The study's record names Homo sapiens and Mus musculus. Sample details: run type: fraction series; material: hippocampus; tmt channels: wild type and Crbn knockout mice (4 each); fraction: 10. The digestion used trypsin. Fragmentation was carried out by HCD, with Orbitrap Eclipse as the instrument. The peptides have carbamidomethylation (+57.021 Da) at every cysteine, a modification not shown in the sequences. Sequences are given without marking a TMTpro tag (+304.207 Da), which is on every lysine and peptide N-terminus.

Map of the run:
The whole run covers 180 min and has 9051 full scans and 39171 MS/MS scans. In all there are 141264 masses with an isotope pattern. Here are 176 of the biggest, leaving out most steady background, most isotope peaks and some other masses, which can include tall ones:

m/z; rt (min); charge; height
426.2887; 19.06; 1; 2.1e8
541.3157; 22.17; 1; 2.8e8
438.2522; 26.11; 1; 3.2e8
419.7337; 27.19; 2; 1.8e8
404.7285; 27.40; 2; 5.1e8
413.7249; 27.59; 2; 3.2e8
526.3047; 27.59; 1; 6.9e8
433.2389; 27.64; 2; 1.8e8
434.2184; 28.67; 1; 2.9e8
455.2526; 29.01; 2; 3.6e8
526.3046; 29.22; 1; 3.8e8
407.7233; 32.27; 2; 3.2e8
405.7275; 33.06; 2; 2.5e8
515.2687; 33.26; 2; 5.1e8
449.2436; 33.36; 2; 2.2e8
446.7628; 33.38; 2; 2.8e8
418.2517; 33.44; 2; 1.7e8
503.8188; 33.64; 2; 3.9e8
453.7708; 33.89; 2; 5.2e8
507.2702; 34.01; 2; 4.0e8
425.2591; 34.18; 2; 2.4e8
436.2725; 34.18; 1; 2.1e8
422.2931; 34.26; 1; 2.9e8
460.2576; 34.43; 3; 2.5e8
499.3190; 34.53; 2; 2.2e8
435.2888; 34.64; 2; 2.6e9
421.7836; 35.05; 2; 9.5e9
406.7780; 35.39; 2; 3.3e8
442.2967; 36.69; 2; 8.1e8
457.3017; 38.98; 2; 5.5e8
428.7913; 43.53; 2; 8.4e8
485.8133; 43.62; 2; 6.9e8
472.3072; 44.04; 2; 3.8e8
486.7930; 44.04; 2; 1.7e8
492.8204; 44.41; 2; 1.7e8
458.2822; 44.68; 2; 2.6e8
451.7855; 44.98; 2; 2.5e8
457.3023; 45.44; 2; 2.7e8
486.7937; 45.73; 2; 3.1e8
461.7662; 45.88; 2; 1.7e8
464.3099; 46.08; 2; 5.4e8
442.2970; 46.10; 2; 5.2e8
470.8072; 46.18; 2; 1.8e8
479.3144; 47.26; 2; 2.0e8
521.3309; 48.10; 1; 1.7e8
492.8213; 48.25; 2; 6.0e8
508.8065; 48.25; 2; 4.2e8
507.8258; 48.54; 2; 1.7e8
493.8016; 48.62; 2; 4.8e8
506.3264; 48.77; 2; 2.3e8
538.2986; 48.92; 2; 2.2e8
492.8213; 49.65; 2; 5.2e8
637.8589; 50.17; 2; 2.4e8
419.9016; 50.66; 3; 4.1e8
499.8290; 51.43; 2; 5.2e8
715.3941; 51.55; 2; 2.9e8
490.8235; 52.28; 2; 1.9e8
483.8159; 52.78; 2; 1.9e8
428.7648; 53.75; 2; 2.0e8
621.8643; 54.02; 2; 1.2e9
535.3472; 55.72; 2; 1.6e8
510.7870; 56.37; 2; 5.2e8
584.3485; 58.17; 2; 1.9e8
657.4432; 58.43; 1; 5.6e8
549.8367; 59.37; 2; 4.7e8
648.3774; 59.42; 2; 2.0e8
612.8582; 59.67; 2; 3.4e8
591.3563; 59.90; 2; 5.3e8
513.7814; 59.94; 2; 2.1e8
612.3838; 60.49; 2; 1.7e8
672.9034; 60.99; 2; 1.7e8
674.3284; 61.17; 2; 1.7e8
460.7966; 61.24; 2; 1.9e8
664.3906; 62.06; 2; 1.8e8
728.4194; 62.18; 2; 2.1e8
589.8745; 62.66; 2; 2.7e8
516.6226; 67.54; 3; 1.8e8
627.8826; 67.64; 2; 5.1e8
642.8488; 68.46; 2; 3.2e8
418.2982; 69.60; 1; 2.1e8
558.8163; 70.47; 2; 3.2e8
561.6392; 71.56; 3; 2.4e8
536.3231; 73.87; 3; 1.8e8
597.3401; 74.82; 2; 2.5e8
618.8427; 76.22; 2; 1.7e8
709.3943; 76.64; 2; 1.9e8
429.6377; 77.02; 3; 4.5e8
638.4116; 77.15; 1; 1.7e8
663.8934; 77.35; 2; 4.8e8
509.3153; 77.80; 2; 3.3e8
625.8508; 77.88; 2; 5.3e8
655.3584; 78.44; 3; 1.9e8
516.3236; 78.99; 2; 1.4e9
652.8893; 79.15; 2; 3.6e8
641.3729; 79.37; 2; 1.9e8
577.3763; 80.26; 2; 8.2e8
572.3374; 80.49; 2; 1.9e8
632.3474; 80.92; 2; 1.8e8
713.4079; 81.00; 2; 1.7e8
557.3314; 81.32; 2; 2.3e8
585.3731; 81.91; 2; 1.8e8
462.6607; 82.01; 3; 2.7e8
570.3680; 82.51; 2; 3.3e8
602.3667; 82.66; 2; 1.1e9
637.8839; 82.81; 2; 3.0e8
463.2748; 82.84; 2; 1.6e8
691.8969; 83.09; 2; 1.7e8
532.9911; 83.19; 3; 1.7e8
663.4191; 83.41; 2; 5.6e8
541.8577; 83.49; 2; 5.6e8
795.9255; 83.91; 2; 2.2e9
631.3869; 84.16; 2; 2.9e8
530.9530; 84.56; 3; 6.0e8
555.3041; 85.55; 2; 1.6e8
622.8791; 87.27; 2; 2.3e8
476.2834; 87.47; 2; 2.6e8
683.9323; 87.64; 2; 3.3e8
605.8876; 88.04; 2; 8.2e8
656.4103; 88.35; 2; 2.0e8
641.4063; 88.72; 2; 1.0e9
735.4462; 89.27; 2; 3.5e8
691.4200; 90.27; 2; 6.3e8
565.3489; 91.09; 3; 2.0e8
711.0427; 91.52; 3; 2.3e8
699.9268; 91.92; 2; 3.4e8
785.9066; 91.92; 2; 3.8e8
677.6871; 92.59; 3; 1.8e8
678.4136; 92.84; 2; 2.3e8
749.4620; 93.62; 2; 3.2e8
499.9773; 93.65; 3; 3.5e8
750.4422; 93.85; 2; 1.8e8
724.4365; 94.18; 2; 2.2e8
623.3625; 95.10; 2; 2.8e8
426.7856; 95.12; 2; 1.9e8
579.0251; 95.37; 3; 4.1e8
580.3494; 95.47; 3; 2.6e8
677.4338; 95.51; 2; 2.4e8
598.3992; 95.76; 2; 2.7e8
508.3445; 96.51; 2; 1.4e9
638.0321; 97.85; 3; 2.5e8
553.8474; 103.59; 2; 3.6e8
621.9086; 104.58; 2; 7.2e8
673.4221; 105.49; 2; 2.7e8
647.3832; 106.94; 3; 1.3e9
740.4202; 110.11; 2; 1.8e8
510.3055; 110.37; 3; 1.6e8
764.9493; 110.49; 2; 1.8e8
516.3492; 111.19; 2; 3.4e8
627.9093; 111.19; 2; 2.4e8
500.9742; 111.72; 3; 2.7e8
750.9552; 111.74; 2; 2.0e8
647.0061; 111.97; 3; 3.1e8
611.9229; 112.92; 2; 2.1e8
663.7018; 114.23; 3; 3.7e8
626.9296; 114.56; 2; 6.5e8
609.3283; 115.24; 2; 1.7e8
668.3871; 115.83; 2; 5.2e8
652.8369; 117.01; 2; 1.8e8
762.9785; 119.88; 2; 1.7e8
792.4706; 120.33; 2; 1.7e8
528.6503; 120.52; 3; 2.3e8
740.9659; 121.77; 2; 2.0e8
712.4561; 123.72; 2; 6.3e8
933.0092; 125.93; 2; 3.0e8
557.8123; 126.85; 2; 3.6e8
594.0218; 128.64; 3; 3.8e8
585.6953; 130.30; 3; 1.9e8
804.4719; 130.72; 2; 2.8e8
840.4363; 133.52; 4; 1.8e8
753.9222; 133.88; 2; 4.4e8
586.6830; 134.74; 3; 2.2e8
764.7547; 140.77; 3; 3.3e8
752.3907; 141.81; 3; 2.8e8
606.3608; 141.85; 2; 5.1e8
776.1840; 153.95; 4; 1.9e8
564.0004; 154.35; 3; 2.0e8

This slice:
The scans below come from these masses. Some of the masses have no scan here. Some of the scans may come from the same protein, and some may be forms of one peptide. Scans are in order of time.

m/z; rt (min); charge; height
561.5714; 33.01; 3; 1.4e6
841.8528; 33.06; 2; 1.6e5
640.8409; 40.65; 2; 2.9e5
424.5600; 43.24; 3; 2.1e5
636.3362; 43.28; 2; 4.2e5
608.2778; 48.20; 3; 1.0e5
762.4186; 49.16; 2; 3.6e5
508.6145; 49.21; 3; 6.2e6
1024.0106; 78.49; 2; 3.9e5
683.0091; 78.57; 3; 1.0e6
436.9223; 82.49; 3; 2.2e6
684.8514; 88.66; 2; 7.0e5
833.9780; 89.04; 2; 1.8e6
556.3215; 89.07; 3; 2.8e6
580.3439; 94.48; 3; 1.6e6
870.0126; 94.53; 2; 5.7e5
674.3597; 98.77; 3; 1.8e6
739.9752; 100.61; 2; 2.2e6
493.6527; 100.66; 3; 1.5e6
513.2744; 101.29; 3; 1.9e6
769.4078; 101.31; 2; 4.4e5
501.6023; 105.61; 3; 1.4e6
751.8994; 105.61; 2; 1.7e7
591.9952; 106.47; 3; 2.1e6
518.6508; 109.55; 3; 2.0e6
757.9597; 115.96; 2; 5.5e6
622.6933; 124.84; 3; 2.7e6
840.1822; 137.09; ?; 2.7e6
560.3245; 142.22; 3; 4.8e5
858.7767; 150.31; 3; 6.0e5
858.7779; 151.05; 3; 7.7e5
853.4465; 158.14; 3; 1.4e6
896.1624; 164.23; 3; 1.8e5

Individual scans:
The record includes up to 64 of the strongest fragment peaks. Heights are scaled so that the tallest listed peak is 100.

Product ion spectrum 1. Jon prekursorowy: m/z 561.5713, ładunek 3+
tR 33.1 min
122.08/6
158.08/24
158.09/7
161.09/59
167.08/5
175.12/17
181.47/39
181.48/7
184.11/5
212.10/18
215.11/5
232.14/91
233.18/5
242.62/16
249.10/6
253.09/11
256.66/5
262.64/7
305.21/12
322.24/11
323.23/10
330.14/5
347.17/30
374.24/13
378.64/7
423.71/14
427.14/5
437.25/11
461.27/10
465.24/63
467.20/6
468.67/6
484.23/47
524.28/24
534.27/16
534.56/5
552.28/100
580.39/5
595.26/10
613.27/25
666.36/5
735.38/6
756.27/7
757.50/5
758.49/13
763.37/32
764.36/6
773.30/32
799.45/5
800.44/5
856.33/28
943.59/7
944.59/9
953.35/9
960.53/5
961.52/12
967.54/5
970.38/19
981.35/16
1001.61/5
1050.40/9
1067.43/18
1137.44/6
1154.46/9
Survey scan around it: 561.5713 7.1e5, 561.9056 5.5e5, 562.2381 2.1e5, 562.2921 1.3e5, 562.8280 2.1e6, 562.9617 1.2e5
Interpretation: CSPNM(ox)CEHDGR 99%
From: Contactin-associated protein 1 (Cntnap1, O54991)
Peak labels:
158.09 → y1-NH3
175.12 → y1
184.11 → int PN-CO
212.10 → int PN
215.11 → y2-NH3
232.14 → y2
242.62 → y4++
253.09 → int HD
305.21 → intact tag
330.14 → y3-NH3
347.17 → y3
378.64 → y6-NH3++
427.14 → int CEH
437.25 → a1
465.24 → b1
467.20 → y4-NH3
484.23 → y4
524.28 → a2
534.27 → b2-H2O
552.28 → b2
595.26 → y5-H2O
613.27 → y5
735.38 → a4
756.27 → y6-NH3
763.37 → b4
773.30 → y6
856.33 → y7-CH4SO
970.38 → y8-CH4SO
1067.43 → y9-CH4SO
1154.46 → y10-CH4SO

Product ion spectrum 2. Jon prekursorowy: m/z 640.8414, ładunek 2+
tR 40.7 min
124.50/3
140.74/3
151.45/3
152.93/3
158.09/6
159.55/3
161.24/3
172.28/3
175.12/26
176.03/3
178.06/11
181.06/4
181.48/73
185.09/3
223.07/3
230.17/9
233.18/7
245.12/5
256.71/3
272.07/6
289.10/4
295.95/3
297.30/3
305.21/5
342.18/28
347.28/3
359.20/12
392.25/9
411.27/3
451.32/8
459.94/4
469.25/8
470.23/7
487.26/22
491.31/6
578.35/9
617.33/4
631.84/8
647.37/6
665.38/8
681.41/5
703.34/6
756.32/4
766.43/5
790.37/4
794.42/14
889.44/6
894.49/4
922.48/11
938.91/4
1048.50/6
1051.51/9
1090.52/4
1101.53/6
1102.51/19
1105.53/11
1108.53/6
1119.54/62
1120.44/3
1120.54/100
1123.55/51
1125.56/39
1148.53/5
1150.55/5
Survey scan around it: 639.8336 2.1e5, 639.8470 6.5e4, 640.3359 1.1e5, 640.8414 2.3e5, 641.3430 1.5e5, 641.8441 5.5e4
Interpretation: SVSSEQPSR 99%
From: SH2 domain-containing adapter protein D (Shd, O88834)
Peak labels:
158.09 → y1-NH3
175.12 → y1
245.12 → y2-NH3
305.21 → intact tag
342.18 → y3-NH3
359.20 → y3
392.25 → b1
469.25 → y4-H2O
470.23 → y4-NH3
487.26 → y4
491.31 → b2
578.35 → b3
631.84 → precursor-H2O++
647.37 → b4-H2O
665.38 → b4
703.34 → y6
766.43 → a5
790.37 → y7
794.42 → b5
889.44 → y8
894.49 → a6
922.48 → b6

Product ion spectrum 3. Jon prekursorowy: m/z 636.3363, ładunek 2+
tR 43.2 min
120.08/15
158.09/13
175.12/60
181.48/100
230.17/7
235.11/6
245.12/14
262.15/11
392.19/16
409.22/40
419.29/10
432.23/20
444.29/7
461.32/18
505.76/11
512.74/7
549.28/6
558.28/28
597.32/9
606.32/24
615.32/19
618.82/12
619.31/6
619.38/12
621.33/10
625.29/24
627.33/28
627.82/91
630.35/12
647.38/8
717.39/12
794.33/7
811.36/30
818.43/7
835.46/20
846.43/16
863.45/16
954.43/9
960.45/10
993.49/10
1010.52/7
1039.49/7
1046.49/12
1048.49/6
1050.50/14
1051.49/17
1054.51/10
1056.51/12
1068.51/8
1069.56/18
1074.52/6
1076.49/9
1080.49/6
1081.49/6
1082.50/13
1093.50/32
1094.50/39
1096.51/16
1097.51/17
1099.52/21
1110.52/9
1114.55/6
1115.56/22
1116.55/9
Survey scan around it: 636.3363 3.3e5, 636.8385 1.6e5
Interpretation: RGESEFSR 98%
From: DNA repair protein SWI5 homolog (Swi5, A0A0A0MQ99)
Peak labels:
120.08 → immonium F
158.09 → y1-NH3
175.12 → y1
235.11 → int FS
245.12 → y2-NH3
262.15 → y2
392.19 → y3-NH3
409.22 → y3
432.23 → b5++
461.32 → b1
505.76 → b6++
549.28 → b7++
619.38 → a3
625.29 → y5
627.33 → precursor-H2O++
627.82 → precursor-NH3++
630.35 → b3-NH3
647.38 → b3
717.39 → b4-NH3
794.33 → y7-NH3
811.36 → y7
835.46 → a5
846.43 → b5-NH3
863.45 → b5
993.49 → b6-NH3
1010.52 → b6

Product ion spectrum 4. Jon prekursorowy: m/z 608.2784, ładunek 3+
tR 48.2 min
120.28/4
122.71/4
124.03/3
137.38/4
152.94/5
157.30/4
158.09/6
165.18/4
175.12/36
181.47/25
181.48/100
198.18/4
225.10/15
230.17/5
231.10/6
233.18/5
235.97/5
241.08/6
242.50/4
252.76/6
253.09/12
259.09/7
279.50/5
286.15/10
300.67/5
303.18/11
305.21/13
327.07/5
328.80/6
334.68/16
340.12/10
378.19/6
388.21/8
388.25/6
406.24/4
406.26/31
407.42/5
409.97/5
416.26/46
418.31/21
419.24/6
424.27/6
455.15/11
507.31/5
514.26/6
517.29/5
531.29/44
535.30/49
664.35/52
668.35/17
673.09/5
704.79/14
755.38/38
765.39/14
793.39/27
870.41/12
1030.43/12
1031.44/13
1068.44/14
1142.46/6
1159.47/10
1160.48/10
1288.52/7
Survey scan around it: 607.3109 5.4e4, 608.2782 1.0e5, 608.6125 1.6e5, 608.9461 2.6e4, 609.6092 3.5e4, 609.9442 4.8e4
Interpretation: TEEECDSHDIQR 99%
From: CWF19-like protein 2 (Cwf19l2, Q8BG79)
Peak labels:
158.09 → y1-NH3
175.12 → y1
225.10 → int SH
231.10 → int EE-CO
241.08 → int EE-H2O
253.09 → int HD
259.09 → int EE
286.15 → y2-NH3
303.18 → y2
305.21 → intact tag
334.68 → y5++
340.12 → int DSH
378.19 → y6++
406.26 → b1
416.26 → y3
455.15 → int DSHD
507.31 → a2
514.26 → y4-NH3
517.29 → b2-H2O
531.29 → y4
535.30 → b2
664.35 → b3
668.35 → y5
755.38 → y6
765.39 → a4
793.39 → b4
870.41 → y7
1030.43 → y8
1031.44 → y8 isotope
1068.44 → b6
1142.46 → y9-NH3
1159.47 → y9
1288.52 → y10

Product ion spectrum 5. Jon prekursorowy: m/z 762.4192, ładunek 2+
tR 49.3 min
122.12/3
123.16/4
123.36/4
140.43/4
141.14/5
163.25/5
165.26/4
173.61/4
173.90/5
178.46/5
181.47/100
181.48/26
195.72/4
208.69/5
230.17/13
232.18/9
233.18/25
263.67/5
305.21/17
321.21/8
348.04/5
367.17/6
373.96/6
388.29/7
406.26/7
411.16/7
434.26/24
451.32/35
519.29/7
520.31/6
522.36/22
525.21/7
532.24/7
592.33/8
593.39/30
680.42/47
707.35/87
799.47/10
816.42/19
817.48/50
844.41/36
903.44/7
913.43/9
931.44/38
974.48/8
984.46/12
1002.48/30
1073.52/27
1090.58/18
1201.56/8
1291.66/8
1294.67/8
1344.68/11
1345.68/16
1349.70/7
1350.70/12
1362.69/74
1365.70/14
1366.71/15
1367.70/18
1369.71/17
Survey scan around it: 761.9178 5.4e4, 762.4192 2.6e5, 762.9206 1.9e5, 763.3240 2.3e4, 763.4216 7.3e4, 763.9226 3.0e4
Interpretation: EGTDHSAAK 99%
From: Metabotropic glycine receptor (Gpr158, Q8C419)
Peak labels:
305.21 → intact tag
367.17 → int HSAA
406.26 → a1
411.16 → int GTDH
434.26 → b1
451.32 → y1
522.36 → y2
592.33 → b3
593.39 → y3
680.42 → y4
707.35 → b4
799.47 → y5-H2O
816.42 → a5
817.48 → y5
844.41 → b5
903.44 → a6
913.43 → b6-H2O
931.44 → b6
974.48 → a7
984.46 → b7-H2O
1002.48 → b7
1073.52 → b8
1090.58 → y8

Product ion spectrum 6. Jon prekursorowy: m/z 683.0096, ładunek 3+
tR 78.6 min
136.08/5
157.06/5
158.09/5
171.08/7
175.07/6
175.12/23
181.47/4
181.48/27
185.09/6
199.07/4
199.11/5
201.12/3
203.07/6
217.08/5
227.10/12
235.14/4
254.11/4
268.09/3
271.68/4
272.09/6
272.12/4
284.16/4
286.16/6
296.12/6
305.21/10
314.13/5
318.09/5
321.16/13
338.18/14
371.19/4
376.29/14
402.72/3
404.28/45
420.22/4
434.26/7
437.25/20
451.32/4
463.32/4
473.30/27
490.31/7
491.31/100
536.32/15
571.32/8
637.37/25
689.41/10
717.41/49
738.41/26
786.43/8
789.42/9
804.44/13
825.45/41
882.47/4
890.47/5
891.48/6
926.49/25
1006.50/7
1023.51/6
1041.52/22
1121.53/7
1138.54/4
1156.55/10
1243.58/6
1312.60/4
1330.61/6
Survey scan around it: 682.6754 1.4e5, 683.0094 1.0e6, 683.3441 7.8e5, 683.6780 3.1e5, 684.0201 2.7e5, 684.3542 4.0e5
Interpretation: VSPESSDDTSTTVVYR 99%
From: Isoform 2 of Glutaminase kidney isoform, mitochondrial (Gls, D3Z7P3-2)
Peak labels:
136.08 → immonium Y
157.06 → int SS-H2O
158.09 → y1-NH3
175.07 → int SS
175.12 → y1
185.09 → int SP
199.07 → int ES-H2O
199.11 → int PE-CO
201.12 → int TV
203.07 → int SD
217.08 → int ES
227.10 → int PE
296.12 → int SPE-H2O
305.21 → intact tag
314.13 → int SPE
318.09 → int SDD
321.16 → y2-NH3
338.18 → y2
376.29 → a1
404.28 → b1
420.22 → y3-NH3
437.25 → y3
463.32 → a2
473.30 → b2-H2O
491.31 → b2
536.32 → y4
637.37 → y5
689.41 → a4
717.41 → b4
738.41 → y6
786.43 → b5-H2O
804.44 → b5
825.45 → y7
891.48 → b6
926.49 → y8
1006.50 → b7
1023.51 → y9-H2O
1041.52 → y9
1121.53 → b8
1138.54 → y10-H2O
1156.55 → y10
1243.58 → y11
1312.60 → y12-H2O
1330.61 → y12

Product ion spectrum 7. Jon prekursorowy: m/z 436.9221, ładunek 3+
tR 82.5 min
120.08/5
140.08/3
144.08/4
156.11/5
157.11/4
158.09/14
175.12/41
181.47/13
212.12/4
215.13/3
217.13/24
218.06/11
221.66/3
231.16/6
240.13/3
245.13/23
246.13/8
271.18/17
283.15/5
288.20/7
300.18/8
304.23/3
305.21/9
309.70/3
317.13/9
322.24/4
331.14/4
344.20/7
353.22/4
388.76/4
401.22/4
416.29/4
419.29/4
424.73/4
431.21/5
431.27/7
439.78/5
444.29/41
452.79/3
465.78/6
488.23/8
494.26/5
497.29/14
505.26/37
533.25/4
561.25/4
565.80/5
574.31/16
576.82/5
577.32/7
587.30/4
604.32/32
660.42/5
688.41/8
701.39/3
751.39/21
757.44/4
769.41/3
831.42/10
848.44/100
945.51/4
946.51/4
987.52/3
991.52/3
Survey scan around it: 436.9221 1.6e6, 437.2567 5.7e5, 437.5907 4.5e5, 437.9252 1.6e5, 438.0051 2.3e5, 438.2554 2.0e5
Interpretation: RPFVGCLR 99%
From: Contactin-associated protein 1 (Cntnap1, O54991)
Peak labels:
120.08 → immonium F
157.11 → y1-H2O
158.09 → y1-NH3
175.12 → y1
217.13 → int PF-CO
218.06 → int GC
231.16 → b1++
245.13 → int PF
271.18 → y2-NH3
288.20 → y2
305.21 → intact tag
317.13 → int VGC
331.14 → int GCL
344.20 → int PFV
353.22 → b3++
401.22 → int PFVG
424.73 → y7++
431.21 → y3-NH3
431.27 → b5++
488.23 → y4-NH3
505.26 → y4
561.25 → int PFVGC
587.30 → y5-NH3
604.32 → y5
688.41 → b3-NH3
751.39 → y6
831.42 → y7-NH3
848.44 → y7

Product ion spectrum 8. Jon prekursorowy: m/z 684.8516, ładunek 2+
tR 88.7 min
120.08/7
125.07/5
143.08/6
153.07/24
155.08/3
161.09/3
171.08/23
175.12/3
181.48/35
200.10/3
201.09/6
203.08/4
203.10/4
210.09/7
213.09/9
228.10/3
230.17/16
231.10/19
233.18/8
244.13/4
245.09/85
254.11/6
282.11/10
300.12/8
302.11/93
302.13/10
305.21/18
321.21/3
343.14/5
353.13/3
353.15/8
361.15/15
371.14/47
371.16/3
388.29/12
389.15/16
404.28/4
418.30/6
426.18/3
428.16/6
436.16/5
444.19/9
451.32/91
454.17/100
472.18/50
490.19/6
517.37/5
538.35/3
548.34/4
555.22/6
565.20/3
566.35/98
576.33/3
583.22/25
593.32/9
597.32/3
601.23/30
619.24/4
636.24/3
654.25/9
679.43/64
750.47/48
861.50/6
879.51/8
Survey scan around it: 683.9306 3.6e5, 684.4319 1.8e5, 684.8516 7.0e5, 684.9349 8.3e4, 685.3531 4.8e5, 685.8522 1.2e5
Interpretation: not identified

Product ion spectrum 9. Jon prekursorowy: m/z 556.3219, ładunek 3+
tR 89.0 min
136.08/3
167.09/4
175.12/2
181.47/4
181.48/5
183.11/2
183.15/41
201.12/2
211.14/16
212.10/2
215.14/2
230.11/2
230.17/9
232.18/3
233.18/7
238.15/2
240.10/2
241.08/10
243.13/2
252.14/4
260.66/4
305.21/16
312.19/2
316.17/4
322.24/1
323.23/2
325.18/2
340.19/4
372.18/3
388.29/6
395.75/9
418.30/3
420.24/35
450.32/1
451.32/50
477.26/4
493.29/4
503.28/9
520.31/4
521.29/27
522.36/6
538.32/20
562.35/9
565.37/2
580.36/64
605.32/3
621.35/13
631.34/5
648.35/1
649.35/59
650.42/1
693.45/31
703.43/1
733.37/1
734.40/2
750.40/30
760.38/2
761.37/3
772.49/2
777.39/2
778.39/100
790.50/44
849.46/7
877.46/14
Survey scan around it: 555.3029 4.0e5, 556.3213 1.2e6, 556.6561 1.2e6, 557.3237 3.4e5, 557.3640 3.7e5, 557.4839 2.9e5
Interpretation: DTQEVPLEK 99%
From: YTH domain-containing family protein 3 (Ythdf3, Q8BYK6) (or a close relative)
Peak labels:
183.15 → int PL-CO
211.14 → int PL
212.10 → int TQ-H2O
215.14 → int LE-CO
230.11 → int TQ
243.13 → int LE
305.21 → intact tag
340.19 → int PLE
395.75 → y4++
420.24 → b1
451.32 → y1
493.29 → a2
503.28 → b2-H2O
521.29 → b2
562.35 → y2-H2O
580.36 → y2
621.35 → a3
631.34 → b3-H2O
649.35 → b3
693.45 → y3
750.40 → a4
760.38 → b4-H2O
761.37 → b4-NH3
772.49 → y4-H2O
778.39 → b4
790.50 → y4
849.46 → a5
877.46 → b5

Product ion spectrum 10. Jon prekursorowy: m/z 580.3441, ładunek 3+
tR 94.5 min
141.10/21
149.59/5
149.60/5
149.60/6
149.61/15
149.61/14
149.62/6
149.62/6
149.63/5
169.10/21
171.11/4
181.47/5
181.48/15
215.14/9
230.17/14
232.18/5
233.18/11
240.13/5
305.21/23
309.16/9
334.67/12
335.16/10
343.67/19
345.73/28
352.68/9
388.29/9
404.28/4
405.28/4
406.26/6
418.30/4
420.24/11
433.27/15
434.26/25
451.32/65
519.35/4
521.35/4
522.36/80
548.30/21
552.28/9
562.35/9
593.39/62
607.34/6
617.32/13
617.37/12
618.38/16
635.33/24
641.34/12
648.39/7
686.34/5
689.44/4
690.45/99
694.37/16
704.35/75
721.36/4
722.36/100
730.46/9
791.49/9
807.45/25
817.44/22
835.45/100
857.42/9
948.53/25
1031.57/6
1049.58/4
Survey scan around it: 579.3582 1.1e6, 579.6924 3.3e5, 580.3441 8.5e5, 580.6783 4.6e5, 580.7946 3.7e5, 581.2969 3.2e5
Interpretation: ENSSLLTPAAK 99%
From: Transcription initiation factor TFIID subunit 11 (Taf11, Q99JX1)
Peak labels:
141.10 → int PA-CO
169.10 → int PA
215.14 → int LT
240.13 → int PAA
305.21 → intact tag
345.73 → y4++
406.26 → a1
434.26 → b1
451.32 → y1
522.36 → y2
548.30 → b2
593.39 → y3
607.34 → a3
617.32 → b3-H2O
635.33 → b3
690.45 → y4
694.37 → a4
704.35 → b4-H2O
722.36 → b4
791.49 → y5
807.45 → a5
817.44 → b5-H2O
835.45 → b5
948.53 → b6
1031.57 → b7-H2O
1049.58 → b7

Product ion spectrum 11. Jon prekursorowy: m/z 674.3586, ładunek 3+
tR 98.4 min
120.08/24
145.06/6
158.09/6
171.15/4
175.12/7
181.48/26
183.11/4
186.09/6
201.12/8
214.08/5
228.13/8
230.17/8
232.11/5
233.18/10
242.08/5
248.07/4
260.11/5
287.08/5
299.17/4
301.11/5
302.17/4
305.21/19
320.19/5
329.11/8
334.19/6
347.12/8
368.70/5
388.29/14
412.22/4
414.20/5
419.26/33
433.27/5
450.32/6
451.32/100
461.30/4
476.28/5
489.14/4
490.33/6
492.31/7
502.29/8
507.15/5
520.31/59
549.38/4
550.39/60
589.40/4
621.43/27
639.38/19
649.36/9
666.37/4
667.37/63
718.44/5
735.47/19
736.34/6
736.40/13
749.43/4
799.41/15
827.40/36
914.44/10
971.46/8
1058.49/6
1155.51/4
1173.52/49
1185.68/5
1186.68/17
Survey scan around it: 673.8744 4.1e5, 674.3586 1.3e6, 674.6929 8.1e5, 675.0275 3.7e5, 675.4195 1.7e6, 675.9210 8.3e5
Interpretation: NTFCSGSDLNAVK 99%
From: Ethylmalonyl-CoA decarboxylase (Echdc1, Q9D9V3)
Peak labels:
120.08 → immonium F
145.06 → int SG
158.09 → int NA-CO
186.09 → int NA
228.13 → int LN
248.07 → int CS
299.17 → int LNA
305.21 → intact tag
347.12 → int SGSD
419.26 → b1
451.32 → y1
492.31 → a2
502.29 → b2-H2O
520.31 → b2
550.39 → y2
621.43 → y3
639.38 → a3
649.36 → b3-H2O
667.37 → b3
718.44 → y4-NH3
735.47 → y4
799.41 → a4
827.40 → b4
914.44 → b5
971.46 → b6
1058.49 → b7
1155.51 → b8-H2O
1173.52 → b8

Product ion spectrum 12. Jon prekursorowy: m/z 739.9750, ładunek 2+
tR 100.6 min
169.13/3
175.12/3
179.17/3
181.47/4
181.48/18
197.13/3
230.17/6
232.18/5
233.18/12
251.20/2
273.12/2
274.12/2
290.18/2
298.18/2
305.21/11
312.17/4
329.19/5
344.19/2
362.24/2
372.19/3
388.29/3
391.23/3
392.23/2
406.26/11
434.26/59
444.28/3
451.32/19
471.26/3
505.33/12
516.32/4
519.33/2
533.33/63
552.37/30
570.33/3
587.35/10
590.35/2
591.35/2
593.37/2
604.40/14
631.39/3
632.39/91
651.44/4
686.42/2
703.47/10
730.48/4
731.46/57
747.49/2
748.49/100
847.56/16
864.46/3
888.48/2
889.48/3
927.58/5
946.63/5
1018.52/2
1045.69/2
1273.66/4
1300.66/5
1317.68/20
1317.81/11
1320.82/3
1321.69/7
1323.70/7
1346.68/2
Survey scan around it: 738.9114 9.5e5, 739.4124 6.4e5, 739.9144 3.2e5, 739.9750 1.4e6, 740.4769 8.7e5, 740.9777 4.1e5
Interpretation: EVVVPVTK 99%
From: Echinoderm microtubule-associated protein-like 1 (Eml1, Q05BC3)
Peak labels:
169.13 → int VP-CO
197.13 → int VP
298.18 → int PVT
305.21 → intact tag
406.26 → a1
434.26 → b1
451.32 → y1
505.33 → a2
533.33 → b2
552.37 → y2
604.40 → a3
632.39 → b3
651.44 → y3
703.47 → a4
730.48 → y4-H2O
731.46 → b4
748.49 → y4
847.56 → y5
927.58 → b6
946.63 → y6
1045.69 → y7

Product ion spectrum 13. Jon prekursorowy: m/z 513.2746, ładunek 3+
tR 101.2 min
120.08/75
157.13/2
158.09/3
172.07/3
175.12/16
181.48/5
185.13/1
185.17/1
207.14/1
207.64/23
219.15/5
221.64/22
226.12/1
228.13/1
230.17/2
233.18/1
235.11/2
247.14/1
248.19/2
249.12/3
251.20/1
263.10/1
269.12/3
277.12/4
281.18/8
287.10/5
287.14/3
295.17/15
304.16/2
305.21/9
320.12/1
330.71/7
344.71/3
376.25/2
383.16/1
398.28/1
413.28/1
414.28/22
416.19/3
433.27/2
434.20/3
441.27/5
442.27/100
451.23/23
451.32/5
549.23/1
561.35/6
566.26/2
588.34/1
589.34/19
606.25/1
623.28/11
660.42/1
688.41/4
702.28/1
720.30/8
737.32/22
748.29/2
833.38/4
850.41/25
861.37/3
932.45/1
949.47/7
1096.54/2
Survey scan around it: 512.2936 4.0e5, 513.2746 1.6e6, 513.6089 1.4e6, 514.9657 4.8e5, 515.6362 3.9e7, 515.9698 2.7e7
Interpretation: HFVLNGDFER 99%
From: Contactin-associated protein 1 (Cntnap1, O54991)
Peak labels:
120.08 → immonium F
158.09 → y1-NH3
172.07 → int NG
175.12 → y1
219.15 → int FV-CO
221.64 → b1++
226.12 → y3++
228.13 → int LN
235.11 → int DF-CO
247.14 → int FV
249.12 → int FE-CO
263.10 → int DF
277.12 → int FE
287.10 → int NGD
287.14 → y2-NH3
295.17 → b2++
304.16 → y2
305.21 → intact tag
320.12 → int GDF
344.71 → b3++
414.28 → a1
434.20 → y3-NH3
442.27 → b1
451.23 → y3
549.23 → y4-NH3
561.35 → a2
566.26 → y4
589.34 → b2
606.25 → y5-NH3
623.28 → y5
660.42 → a3
688.41 → b3
720.30 → y6-NH3
737.32 → y6
833.38 → y7-NH3
850.41 → y7
932.45 → y8-NH3
949.47 → y8
1096.54 → y9

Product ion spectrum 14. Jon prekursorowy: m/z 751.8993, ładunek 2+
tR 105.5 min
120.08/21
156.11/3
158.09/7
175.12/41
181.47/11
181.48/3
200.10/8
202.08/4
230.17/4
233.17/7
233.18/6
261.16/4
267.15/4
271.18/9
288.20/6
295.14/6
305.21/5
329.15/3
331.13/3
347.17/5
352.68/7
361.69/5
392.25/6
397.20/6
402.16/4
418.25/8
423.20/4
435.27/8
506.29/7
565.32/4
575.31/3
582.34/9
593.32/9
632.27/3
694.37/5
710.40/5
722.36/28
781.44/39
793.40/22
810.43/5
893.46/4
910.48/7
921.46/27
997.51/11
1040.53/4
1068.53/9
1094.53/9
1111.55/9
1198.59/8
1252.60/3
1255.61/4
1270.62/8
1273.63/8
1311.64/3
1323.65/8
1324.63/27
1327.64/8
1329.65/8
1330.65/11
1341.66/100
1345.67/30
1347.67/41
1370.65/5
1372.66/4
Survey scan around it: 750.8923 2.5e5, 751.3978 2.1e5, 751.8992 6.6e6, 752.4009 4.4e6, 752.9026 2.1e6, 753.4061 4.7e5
Interpretation: SNSEAQFFLR 99%
From: Contactin-associated protein 1 (Cntnap1, O54991)
Peak labels:
120.08 → immonium F
158.09 → y1-NH3
175.12 → y1
200.10 → int AQ
202.08 → int NS
233.17 → int FL-CO
261.16 → int FL
267.15 → int FF-CO
271.18 → y2-NH3
288.20 → y2
295.14 → int FF
305.21 → intact tag
329.15 → int EAQ
331.13 → int NSE
347.17 → int AQF
392.25 → b1
402.16 → int NSEA
418.25 → y3-NH3
423.20 → int QFF
435.27 → y3
506.29 → b2
575.31 → b3-H2O
582.34 → y4
593.32 → b3
694.37 → a4
710.40 → y5
722.36 → b4
781.44 → y6
793.40 → b5
893.46 → a6
910.48 → y7
921.46 → b6
997.51 → y8
1040.53 → a7
1068.53 → b7
1094.53 → y9-NH3
1111.55 → y9

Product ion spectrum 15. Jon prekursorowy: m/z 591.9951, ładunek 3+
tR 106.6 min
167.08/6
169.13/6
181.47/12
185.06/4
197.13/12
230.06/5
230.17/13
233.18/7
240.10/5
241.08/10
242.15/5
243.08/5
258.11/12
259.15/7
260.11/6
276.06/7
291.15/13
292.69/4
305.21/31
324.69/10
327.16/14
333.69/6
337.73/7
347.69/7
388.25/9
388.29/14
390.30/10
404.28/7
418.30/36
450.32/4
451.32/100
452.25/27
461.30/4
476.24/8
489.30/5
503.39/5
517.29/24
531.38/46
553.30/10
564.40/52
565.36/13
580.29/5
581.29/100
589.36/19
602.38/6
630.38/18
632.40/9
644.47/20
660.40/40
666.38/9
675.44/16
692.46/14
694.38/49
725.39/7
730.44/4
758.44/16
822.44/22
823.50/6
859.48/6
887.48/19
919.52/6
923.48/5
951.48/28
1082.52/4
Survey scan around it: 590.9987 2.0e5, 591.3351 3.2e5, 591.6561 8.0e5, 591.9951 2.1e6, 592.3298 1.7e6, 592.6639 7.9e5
Interpretation: M(ox)EIQEMQLK 65%; else M(ox)ELQEMQLK 35%
From: Tropomyosin alpha-4 chain (TPM4, P67936, Homo sapiens) (or a close relative)
Peak labels (best match):
240.10 → int QE-H2O
242.15 → int IQ
258.11 → int QE
260.11 → int MQ
305.21 → intact tag
451.32 → y1
452.25 → b1
517.29 → b2-CH4SO
553.30 → a2
564.40 → y2
581.29 → b2
630.38 → b3-CH4SO
666.38 → a3
675.44 → y3-NH3
692.46 → y3
694.38 → b3
758.44 → b4-CH4SO
822.44 → b4
823.50 → y4
887.48 → b5-CH4SO
923.48 → a5
951.48 → b5
1082.52 → b6

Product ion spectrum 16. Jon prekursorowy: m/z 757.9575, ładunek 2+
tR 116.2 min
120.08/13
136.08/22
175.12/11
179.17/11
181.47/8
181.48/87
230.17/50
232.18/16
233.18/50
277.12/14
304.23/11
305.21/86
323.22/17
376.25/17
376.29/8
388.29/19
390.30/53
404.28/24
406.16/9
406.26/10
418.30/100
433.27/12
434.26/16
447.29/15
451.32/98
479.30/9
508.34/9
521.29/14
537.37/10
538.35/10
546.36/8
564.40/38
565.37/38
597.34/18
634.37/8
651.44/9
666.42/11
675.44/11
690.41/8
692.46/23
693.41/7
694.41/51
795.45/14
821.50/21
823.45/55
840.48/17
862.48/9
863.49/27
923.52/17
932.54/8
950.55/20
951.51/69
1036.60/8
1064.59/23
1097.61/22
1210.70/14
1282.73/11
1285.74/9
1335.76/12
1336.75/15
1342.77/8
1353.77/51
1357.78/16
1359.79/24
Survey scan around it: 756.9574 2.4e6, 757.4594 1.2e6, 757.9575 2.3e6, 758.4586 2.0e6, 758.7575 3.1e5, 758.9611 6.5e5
Interpretation: LFEEQLK 99%
From: Tyrosine-protein phosphatase non-receptor type 23 (Ptpn23, Q6PB44)
Peak labels:
120.08 → immonium F
277.12 → int FE
305.21 → intact tag
390.30 → a1
406.16 → int FEE
418.30 → b1
451.32 → y1
537.37 → a2
564.40 → y2
565.37 → b2
666.42 → a3
675.44 → y3-NH3
692.46 → y3
694.41 → b3
795.45 → a4
821.50 → y4
823.45 → b4
923.52 → a5
932.54 → y5-H2O
950.55 → y5
951.51 → b5
1036.60 → a6
1064.59 → b6
1097.61 → y6

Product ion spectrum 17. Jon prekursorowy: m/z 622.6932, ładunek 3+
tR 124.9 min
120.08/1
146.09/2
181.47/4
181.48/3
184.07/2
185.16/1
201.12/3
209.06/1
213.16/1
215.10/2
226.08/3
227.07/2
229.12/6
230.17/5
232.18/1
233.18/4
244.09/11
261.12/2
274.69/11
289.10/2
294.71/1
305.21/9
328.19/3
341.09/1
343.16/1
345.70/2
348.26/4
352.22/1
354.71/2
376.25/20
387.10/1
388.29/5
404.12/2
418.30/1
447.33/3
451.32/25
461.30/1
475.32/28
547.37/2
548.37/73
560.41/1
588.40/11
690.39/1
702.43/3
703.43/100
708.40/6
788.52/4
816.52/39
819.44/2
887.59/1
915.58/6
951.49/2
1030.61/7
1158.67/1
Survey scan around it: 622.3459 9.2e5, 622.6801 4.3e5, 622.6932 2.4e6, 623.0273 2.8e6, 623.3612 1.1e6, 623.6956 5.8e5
Interpretation: AVLDLVDQCPK 99%
From: UMP-CMP kinase 2, mitochondrial (Cmpk2, Q3U5Q7)
Peak labels:
185.16 → int VL-CO
201.12 → int LD-CO
213.16 → int VL
215.10 → int VD
229.12 → int LD
244.09 → int DQ
274.69 → y2++
289.10 → int QC
305.21 → intact tag
328.19 → int VLD
343.16 → int VDQ
348.26 → a1
354.71 → y3++
376.25 → b1
404.12 → int DQC
447.33 → a2
451.32 → y1
475.32 → b2
548.37 → y2
560.41 → a3
588.40 → b3
690.39 → y3-H2O
703.43 → b4
708.40 → y3
788.52 → a5
816.52 → b5
819.44 → y4-NH3
887.59 → a6
915.58 → b6
951.49 → y5
1030.61 → b7
1158.67 → b8

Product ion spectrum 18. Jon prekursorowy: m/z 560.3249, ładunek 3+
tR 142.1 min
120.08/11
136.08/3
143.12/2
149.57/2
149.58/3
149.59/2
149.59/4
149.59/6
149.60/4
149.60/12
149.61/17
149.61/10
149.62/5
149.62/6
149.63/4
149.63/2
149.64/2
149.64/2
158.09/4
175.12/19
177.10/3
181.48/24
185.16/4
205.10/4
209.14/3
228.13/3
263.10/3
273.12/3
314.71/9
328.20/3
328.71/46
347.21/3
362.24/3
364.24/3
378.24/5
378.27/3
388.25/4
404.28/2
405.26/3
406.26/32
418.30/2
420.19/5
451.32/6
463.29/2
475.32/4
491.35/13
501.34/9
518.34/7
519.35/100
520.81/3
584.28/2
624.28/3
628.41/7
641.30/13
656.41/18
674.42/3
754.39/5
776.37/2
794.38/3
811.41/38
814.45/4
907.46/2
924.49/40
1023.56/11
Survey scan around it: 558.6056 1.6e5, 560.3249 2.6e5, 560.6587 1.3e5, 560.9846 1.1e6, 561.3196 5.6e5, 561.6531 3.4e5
Interpretation: TLHVIGIGFFDR 99%
From: Echinoderm microtubule-associated protein-like 1 (Eml1, Q05BC3)
Peak labels:
120.08 → immonium F
158.09 → y1-NH3
175.12 → y1
177.10 → int GF-CO
205.10 → int GF
228.13 → int GIG
263.10 → int FD
273.12 → y2-NH3
328.71 → b3++
378.24 → b4++
378.27 → a1
406.26 → b1
420.19 → y3-NH3
463.29 → b6++
491.35 → a2
501.34 → b2-H2O
519.35 → b2
584.28 → y4
624.28 → y5-NH3
628.41 → a3
641.30 → y5
656.41 → b3
754.39 → y6
794.38 → y7-NH3
811.41 → y7
907.46 → y8-NH3
924.49 → y8
1023.56 → y9

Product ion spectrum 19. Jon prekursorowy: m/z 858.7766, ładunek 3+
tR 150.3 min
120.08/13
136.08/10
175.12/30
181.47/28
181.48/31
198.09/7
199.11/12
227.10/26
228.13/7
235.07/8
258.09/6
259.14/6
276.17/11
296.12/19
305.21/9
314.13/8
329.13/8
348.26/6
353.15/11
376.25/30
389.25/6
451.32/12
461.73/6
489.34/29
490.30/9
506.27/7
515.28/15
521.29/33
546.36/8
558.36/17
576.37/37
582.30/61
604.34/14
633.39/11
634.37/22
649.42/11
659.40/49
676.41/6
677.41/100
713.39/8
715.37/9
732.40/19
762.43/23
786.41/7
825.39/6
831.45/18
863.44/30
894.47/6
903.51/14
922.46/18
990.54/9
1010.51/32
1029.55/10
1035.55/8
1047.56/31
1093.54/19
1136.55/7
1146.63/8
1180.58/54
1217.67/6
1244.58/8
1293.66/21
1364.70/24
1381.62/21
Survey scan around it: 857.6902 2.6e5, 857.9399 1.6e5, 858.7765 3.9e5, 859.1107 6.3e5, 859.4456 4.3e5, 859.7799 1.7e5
Interpretation: ALSTPESGVALSM(ox)FMQNTLTR 99%
From: Ethylmalonyl-CoA decarboxylase (Echdc1, Q9D9V3)
Peak labels:
120.08 → immonium F
175.12 → y1
199.11 → int TP
227.10 → int PE
228.13 → int GVA
235.07 → int SM(ox)
259.14 → y2-NH3
276.17 → y2
296.12 → int PES-H2O
305.21 → intact tag
314.13 → int PES
348.26 → a1
376.25 → b1
389.25 → y3
489.34 → b2
490.30 → y4
558.36 → b3-H2O
576.37 → b3
604.34 → y5
649.42 → a4
659.40 → b4-H2O
677.41 → b4
715.37 → y6-NH3
732.40 → y6
863.44 → y7
903.51 → b6
990.54 → b7
1010.51 → y8
1029.55 → b8-H2O
1047.56 → b8
1093.54 → y9-CH4SO
1146.63 → b9
1180.58 → y10-CH4SO
1217.67 → b10
1244.58 → y10
1293.66 → y11-CH4SO
1364.70 → y12-CH4SO

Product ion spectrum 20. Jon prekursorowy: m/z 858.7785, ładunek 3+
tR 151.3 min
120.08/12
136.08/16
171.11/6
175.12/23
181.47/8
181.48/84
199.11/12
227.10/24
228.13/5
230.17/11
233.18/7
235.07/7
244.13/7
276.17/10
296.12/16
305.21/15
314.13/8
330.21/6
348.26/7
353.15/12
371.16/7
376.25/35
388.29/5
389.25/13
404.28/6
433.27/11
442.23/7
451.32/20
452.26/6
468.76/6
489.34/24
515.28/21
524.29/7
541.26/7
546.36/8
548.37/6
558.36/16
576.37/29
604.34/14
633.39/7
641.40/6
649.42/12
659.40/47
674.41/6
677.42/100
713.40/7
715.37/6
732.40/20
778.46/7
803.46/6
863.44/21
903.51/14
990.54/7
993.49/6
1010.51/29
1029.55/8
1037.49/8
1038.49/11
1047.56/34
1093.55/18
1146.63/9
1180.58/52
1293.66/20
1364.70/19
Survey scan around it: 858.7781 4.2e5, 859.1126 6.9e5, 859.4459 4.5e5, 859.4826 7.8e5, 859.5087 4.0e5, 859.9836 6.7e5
Same precursor as scan 19. Shared peaks include that scan's b9, y1, y2, y3, y5, y6, y7 and y8.
Interpretation: ALSTPESGVALSM(ox)FMQNTLTR 99%
From: Ethylmalonyl-CoA decarboxylase (Echdc1, Q9D9V3)
Peak labels:
120.08 → immonium F
171.11 → int VA
175.12 → y1
199.11 → int TP
227.10 → int PE
228.13 → int GVA
235.07 → int SM(ox)
244.13 → int SGV
276.17 → y2
296.12 → int PES-H2O
305.21 → intact tag
314.13 → int PES
348.26 → a1
371.16 → int PESG
376.25 → b1
389.25 → y3
489.34 → b2
541.26 → int PESGVA
548.37 → a3
558.36 → b3-H2O
576.37 → b3
604.34 → y5
649.42 → a4
659.40 → b4-H2O
677.42 → b4
715.37 → y6-NH3
732.40 → y6
863.44 → y7
903.51 → b6
990.54 → b7
993.49 → y8-NH3
1010.51 → y8
1029.55 → b8-H2O
1047.56 → b8
1093.55 → y9-CH4SO
1146.63 → b9
1180.58 → y10-CH4SO
1293.66 → y11-CH4SO
1364.70 → y12-CH4SO

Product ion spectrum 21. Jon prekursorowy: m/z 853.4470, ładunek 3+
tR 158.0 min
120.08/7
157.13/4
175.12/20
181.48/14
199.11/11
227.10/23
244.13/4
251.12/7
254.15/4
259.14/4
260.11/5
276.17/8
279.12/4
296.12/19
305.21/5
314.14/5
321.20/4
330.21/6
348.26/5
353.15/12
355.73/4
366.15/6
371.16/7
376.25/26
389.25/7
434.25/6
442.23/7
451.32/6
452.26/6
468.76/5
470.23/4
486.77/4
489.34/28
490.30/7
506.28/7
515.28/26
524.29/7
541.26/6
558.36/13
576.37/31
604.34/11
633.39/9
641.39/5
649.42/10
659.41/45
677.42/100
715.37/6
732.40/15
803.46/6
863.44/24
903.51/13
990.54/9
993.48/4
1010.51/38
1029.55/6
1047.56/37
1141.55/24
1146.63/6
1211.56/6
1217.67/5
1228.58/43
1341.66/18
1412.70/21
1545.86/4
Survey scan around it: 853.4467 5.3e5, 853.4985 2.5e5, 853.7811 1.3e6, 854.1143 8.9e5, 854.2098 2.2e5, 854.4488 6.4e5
Relative to scan 19, the neutral mass is about 15.99 Da lighter. The peaks in common include scan 19's y1, y2, y3, y4, y5, y6, y7 and y8. Moved by the same mass: that scan's y10 to 1228.58.
Interpretation: ALSTPESGVALSMFMQNTLTR 99%
From: Ethylmalonyl-CoA decarboxylase (Echdc1, Q9D9V3)
Peak labels:
120.08 → immonium F
175.12 → y1
199.11 → int TP
227.10 → int PE
244.13 → int SGV
251.12 → int MF-CO
259.14 → y2-NH3
260.11 → int MQ
276.17 → y2
279.12 → int MF
296.12 → int PES-H2O
305.21 → intact tag
314.14 → int PES
348.26 → a1
366.15 → int SMF
371.16 → int PESG
376.25 → b1
389.25 → y3
470.23 → int PESGV
489.34 → b2
490.30 → y4
541.26 → int PESGVA
558.36 → b3-H2O
576.37 → b3
604.34 → y5
649.42 → a4
659.41 → b4-H2O
677.42 → b4
715.37 → y6-NH3
732.40 → y6
863.44 → y7
903.51 → b6
990.54 → b7
993.48 → y8-NH3
1010.51 → y8
1029.55 → b8-H2O
1047.56 → b8
1141.55 → y9
1146.63 → b9
1211.56 → y10-NH3
1217.67 → b10
1228.58 → y10
1341.66 → y11
1412.70 → y12

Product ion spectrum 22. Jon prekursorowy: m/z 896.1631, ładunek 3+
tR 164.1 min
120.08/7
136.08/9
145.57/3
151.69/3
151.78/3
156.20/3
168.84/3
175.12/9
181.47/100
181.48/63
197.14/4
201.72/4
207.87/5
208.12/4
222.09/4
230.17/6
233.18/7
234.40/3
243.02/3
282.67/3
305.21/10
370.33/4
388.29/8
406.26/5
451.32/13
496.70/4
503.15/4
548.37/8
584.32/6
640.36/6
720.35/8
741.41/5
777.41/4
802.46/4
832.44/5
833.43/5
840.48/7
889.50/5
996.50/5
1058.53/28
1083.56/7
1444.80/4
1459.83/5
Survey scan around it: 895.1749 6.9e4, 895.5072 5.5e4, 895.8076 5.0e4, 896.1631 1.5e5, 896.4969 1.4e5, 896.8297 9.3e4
Interpretation: TSFTVQDLKPFTEYVFR 99%
From: Interleukin-6 receptor subunit beta (Il6st, Q00560)
Peak labels:
120.08 → immonium F
136.08 → immonium Y
175.12 → y1
305.21 → intact tag
406.26 → b1
584.32 → y4
640.36 → b3
741.41 → b4
802.46 → y10++
840.48 → b5
1058.53 → y8
1083.56 → b7

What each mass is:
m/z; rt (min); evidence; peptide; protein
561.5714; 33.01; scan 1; CSPNM(ox)CEHDGR; Cntnap1
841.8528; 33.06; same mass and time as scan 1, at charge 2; CSPNM(ox)CEHDGR; Cntnap1
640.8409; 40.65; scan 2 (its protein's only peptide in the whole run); SVSSEQPSR; Shd (rests on one peptide)
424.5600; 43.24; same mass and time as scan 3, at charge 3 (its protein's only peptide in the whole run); RGESEFSR; Swi5 (rests on one peptide)
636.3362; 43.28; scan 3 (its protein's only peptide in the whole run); RGESEFSR; Swi5 (rests on one peptide)
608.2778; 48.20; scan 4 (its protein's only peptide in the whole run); TEEECDSHDIQR; Cwf19l2 (rests on one peptide)
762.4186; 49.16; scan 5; EGTDHSAAK; Gpr158
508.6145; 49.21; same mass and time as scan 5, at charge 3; EGTDHSAAK; Gpr158
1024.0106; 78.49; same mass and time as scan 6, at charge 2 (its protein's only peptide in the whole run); VSPESSDDTSTTVVYR; Gls (rests on one peptide)
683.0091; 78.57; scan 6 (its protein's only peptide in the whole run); VSPESSDDTSTTVVYR; Gls (rests on one peptide)
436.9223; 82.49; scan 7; RPFVGCLR; Cntnap1
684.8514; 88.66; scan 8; no label; -
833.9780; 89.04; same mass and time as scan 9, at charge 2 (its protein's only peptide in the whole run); DTQEVPLEK; Ythdf3 (or a close relative) (rests on one peptide)
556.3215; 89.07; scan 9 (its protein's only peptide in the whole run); DTQEVPLEK; Ythdf3 (or a close relative) (rests on one peptide)
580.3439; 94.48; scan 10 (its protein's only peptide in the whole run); ENSSLLTPAAK; Taf11 (rests on one peptide)
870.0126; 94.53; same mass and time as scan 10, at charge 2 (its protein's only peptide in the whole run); ENSSLLTPAAK; Taf11 (rests on one peptide)
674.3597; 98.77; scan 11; NTFCSGSDLNAVK; Echdc1
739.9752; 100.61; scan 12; EVVVPVTK; Eml1
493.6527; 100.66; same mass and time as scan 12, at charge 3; EVVVPVTK; Eml1
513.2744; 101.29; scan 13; HFVLNGDFER; Cntnap1
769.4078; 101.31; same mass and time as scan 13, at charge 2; HFVLNGDFER; Cntnap1
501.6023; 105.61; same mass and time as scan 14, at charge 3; SNSEAQFFLR; Cntnap1
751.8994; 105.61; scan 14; SNSEAQFFLR; Cntnap1
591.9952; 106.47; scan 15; M(ox)EIQEMQLK (I or L uncertain); TPM4 (or a close relative)
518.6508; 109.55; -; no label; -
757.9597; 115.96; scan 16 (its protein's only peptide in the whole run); LFEEQLK; Ptpn23 (rests on one peptide)
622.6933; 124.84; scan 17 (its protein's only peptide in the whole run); AVLDLVDQCPK; Cmpk2 (rests on one peptide)
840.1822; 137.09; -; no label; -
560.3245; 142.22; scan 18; TLHVIGIGFFDR; Eml1
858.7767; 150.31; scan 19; ALSTPESGVALSM(ox)FMQNTLTR; Echdc1
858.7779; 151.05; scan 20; ALSTPESGVALSM(ox)FMQNTLTR; Echdc1
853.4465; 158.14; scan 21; ALSTPESGVALSMFMQNTLTR; Echdc1
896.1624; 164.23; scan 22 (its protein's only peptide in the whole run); TSFTVQDLKPFTEYVFR; Il6st (rests on one peptide)

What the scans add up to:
- Scans 1, 7, 13 and 14: 4 peptides of Contactin-associated protein 1 (Cntnap1, O54991). These scans cover residues 286-295, 545-555, 766-775 and 926-933 of its 1385 residues.
- Scans 11, 19, 20 and 21: 2 peptides of Ethylmalonyl-CoA decarboxylase (Echdc1, Q9D9V3). These scans cover residues 124-157 of its 322 residues.
- Scans 12 and 18: 2 peptides of Echinoderm microtubule-associated protein-like 1 (Eml1, Q05BC3). These scans cover residues 120-127 and 314-325 of its 814 residues.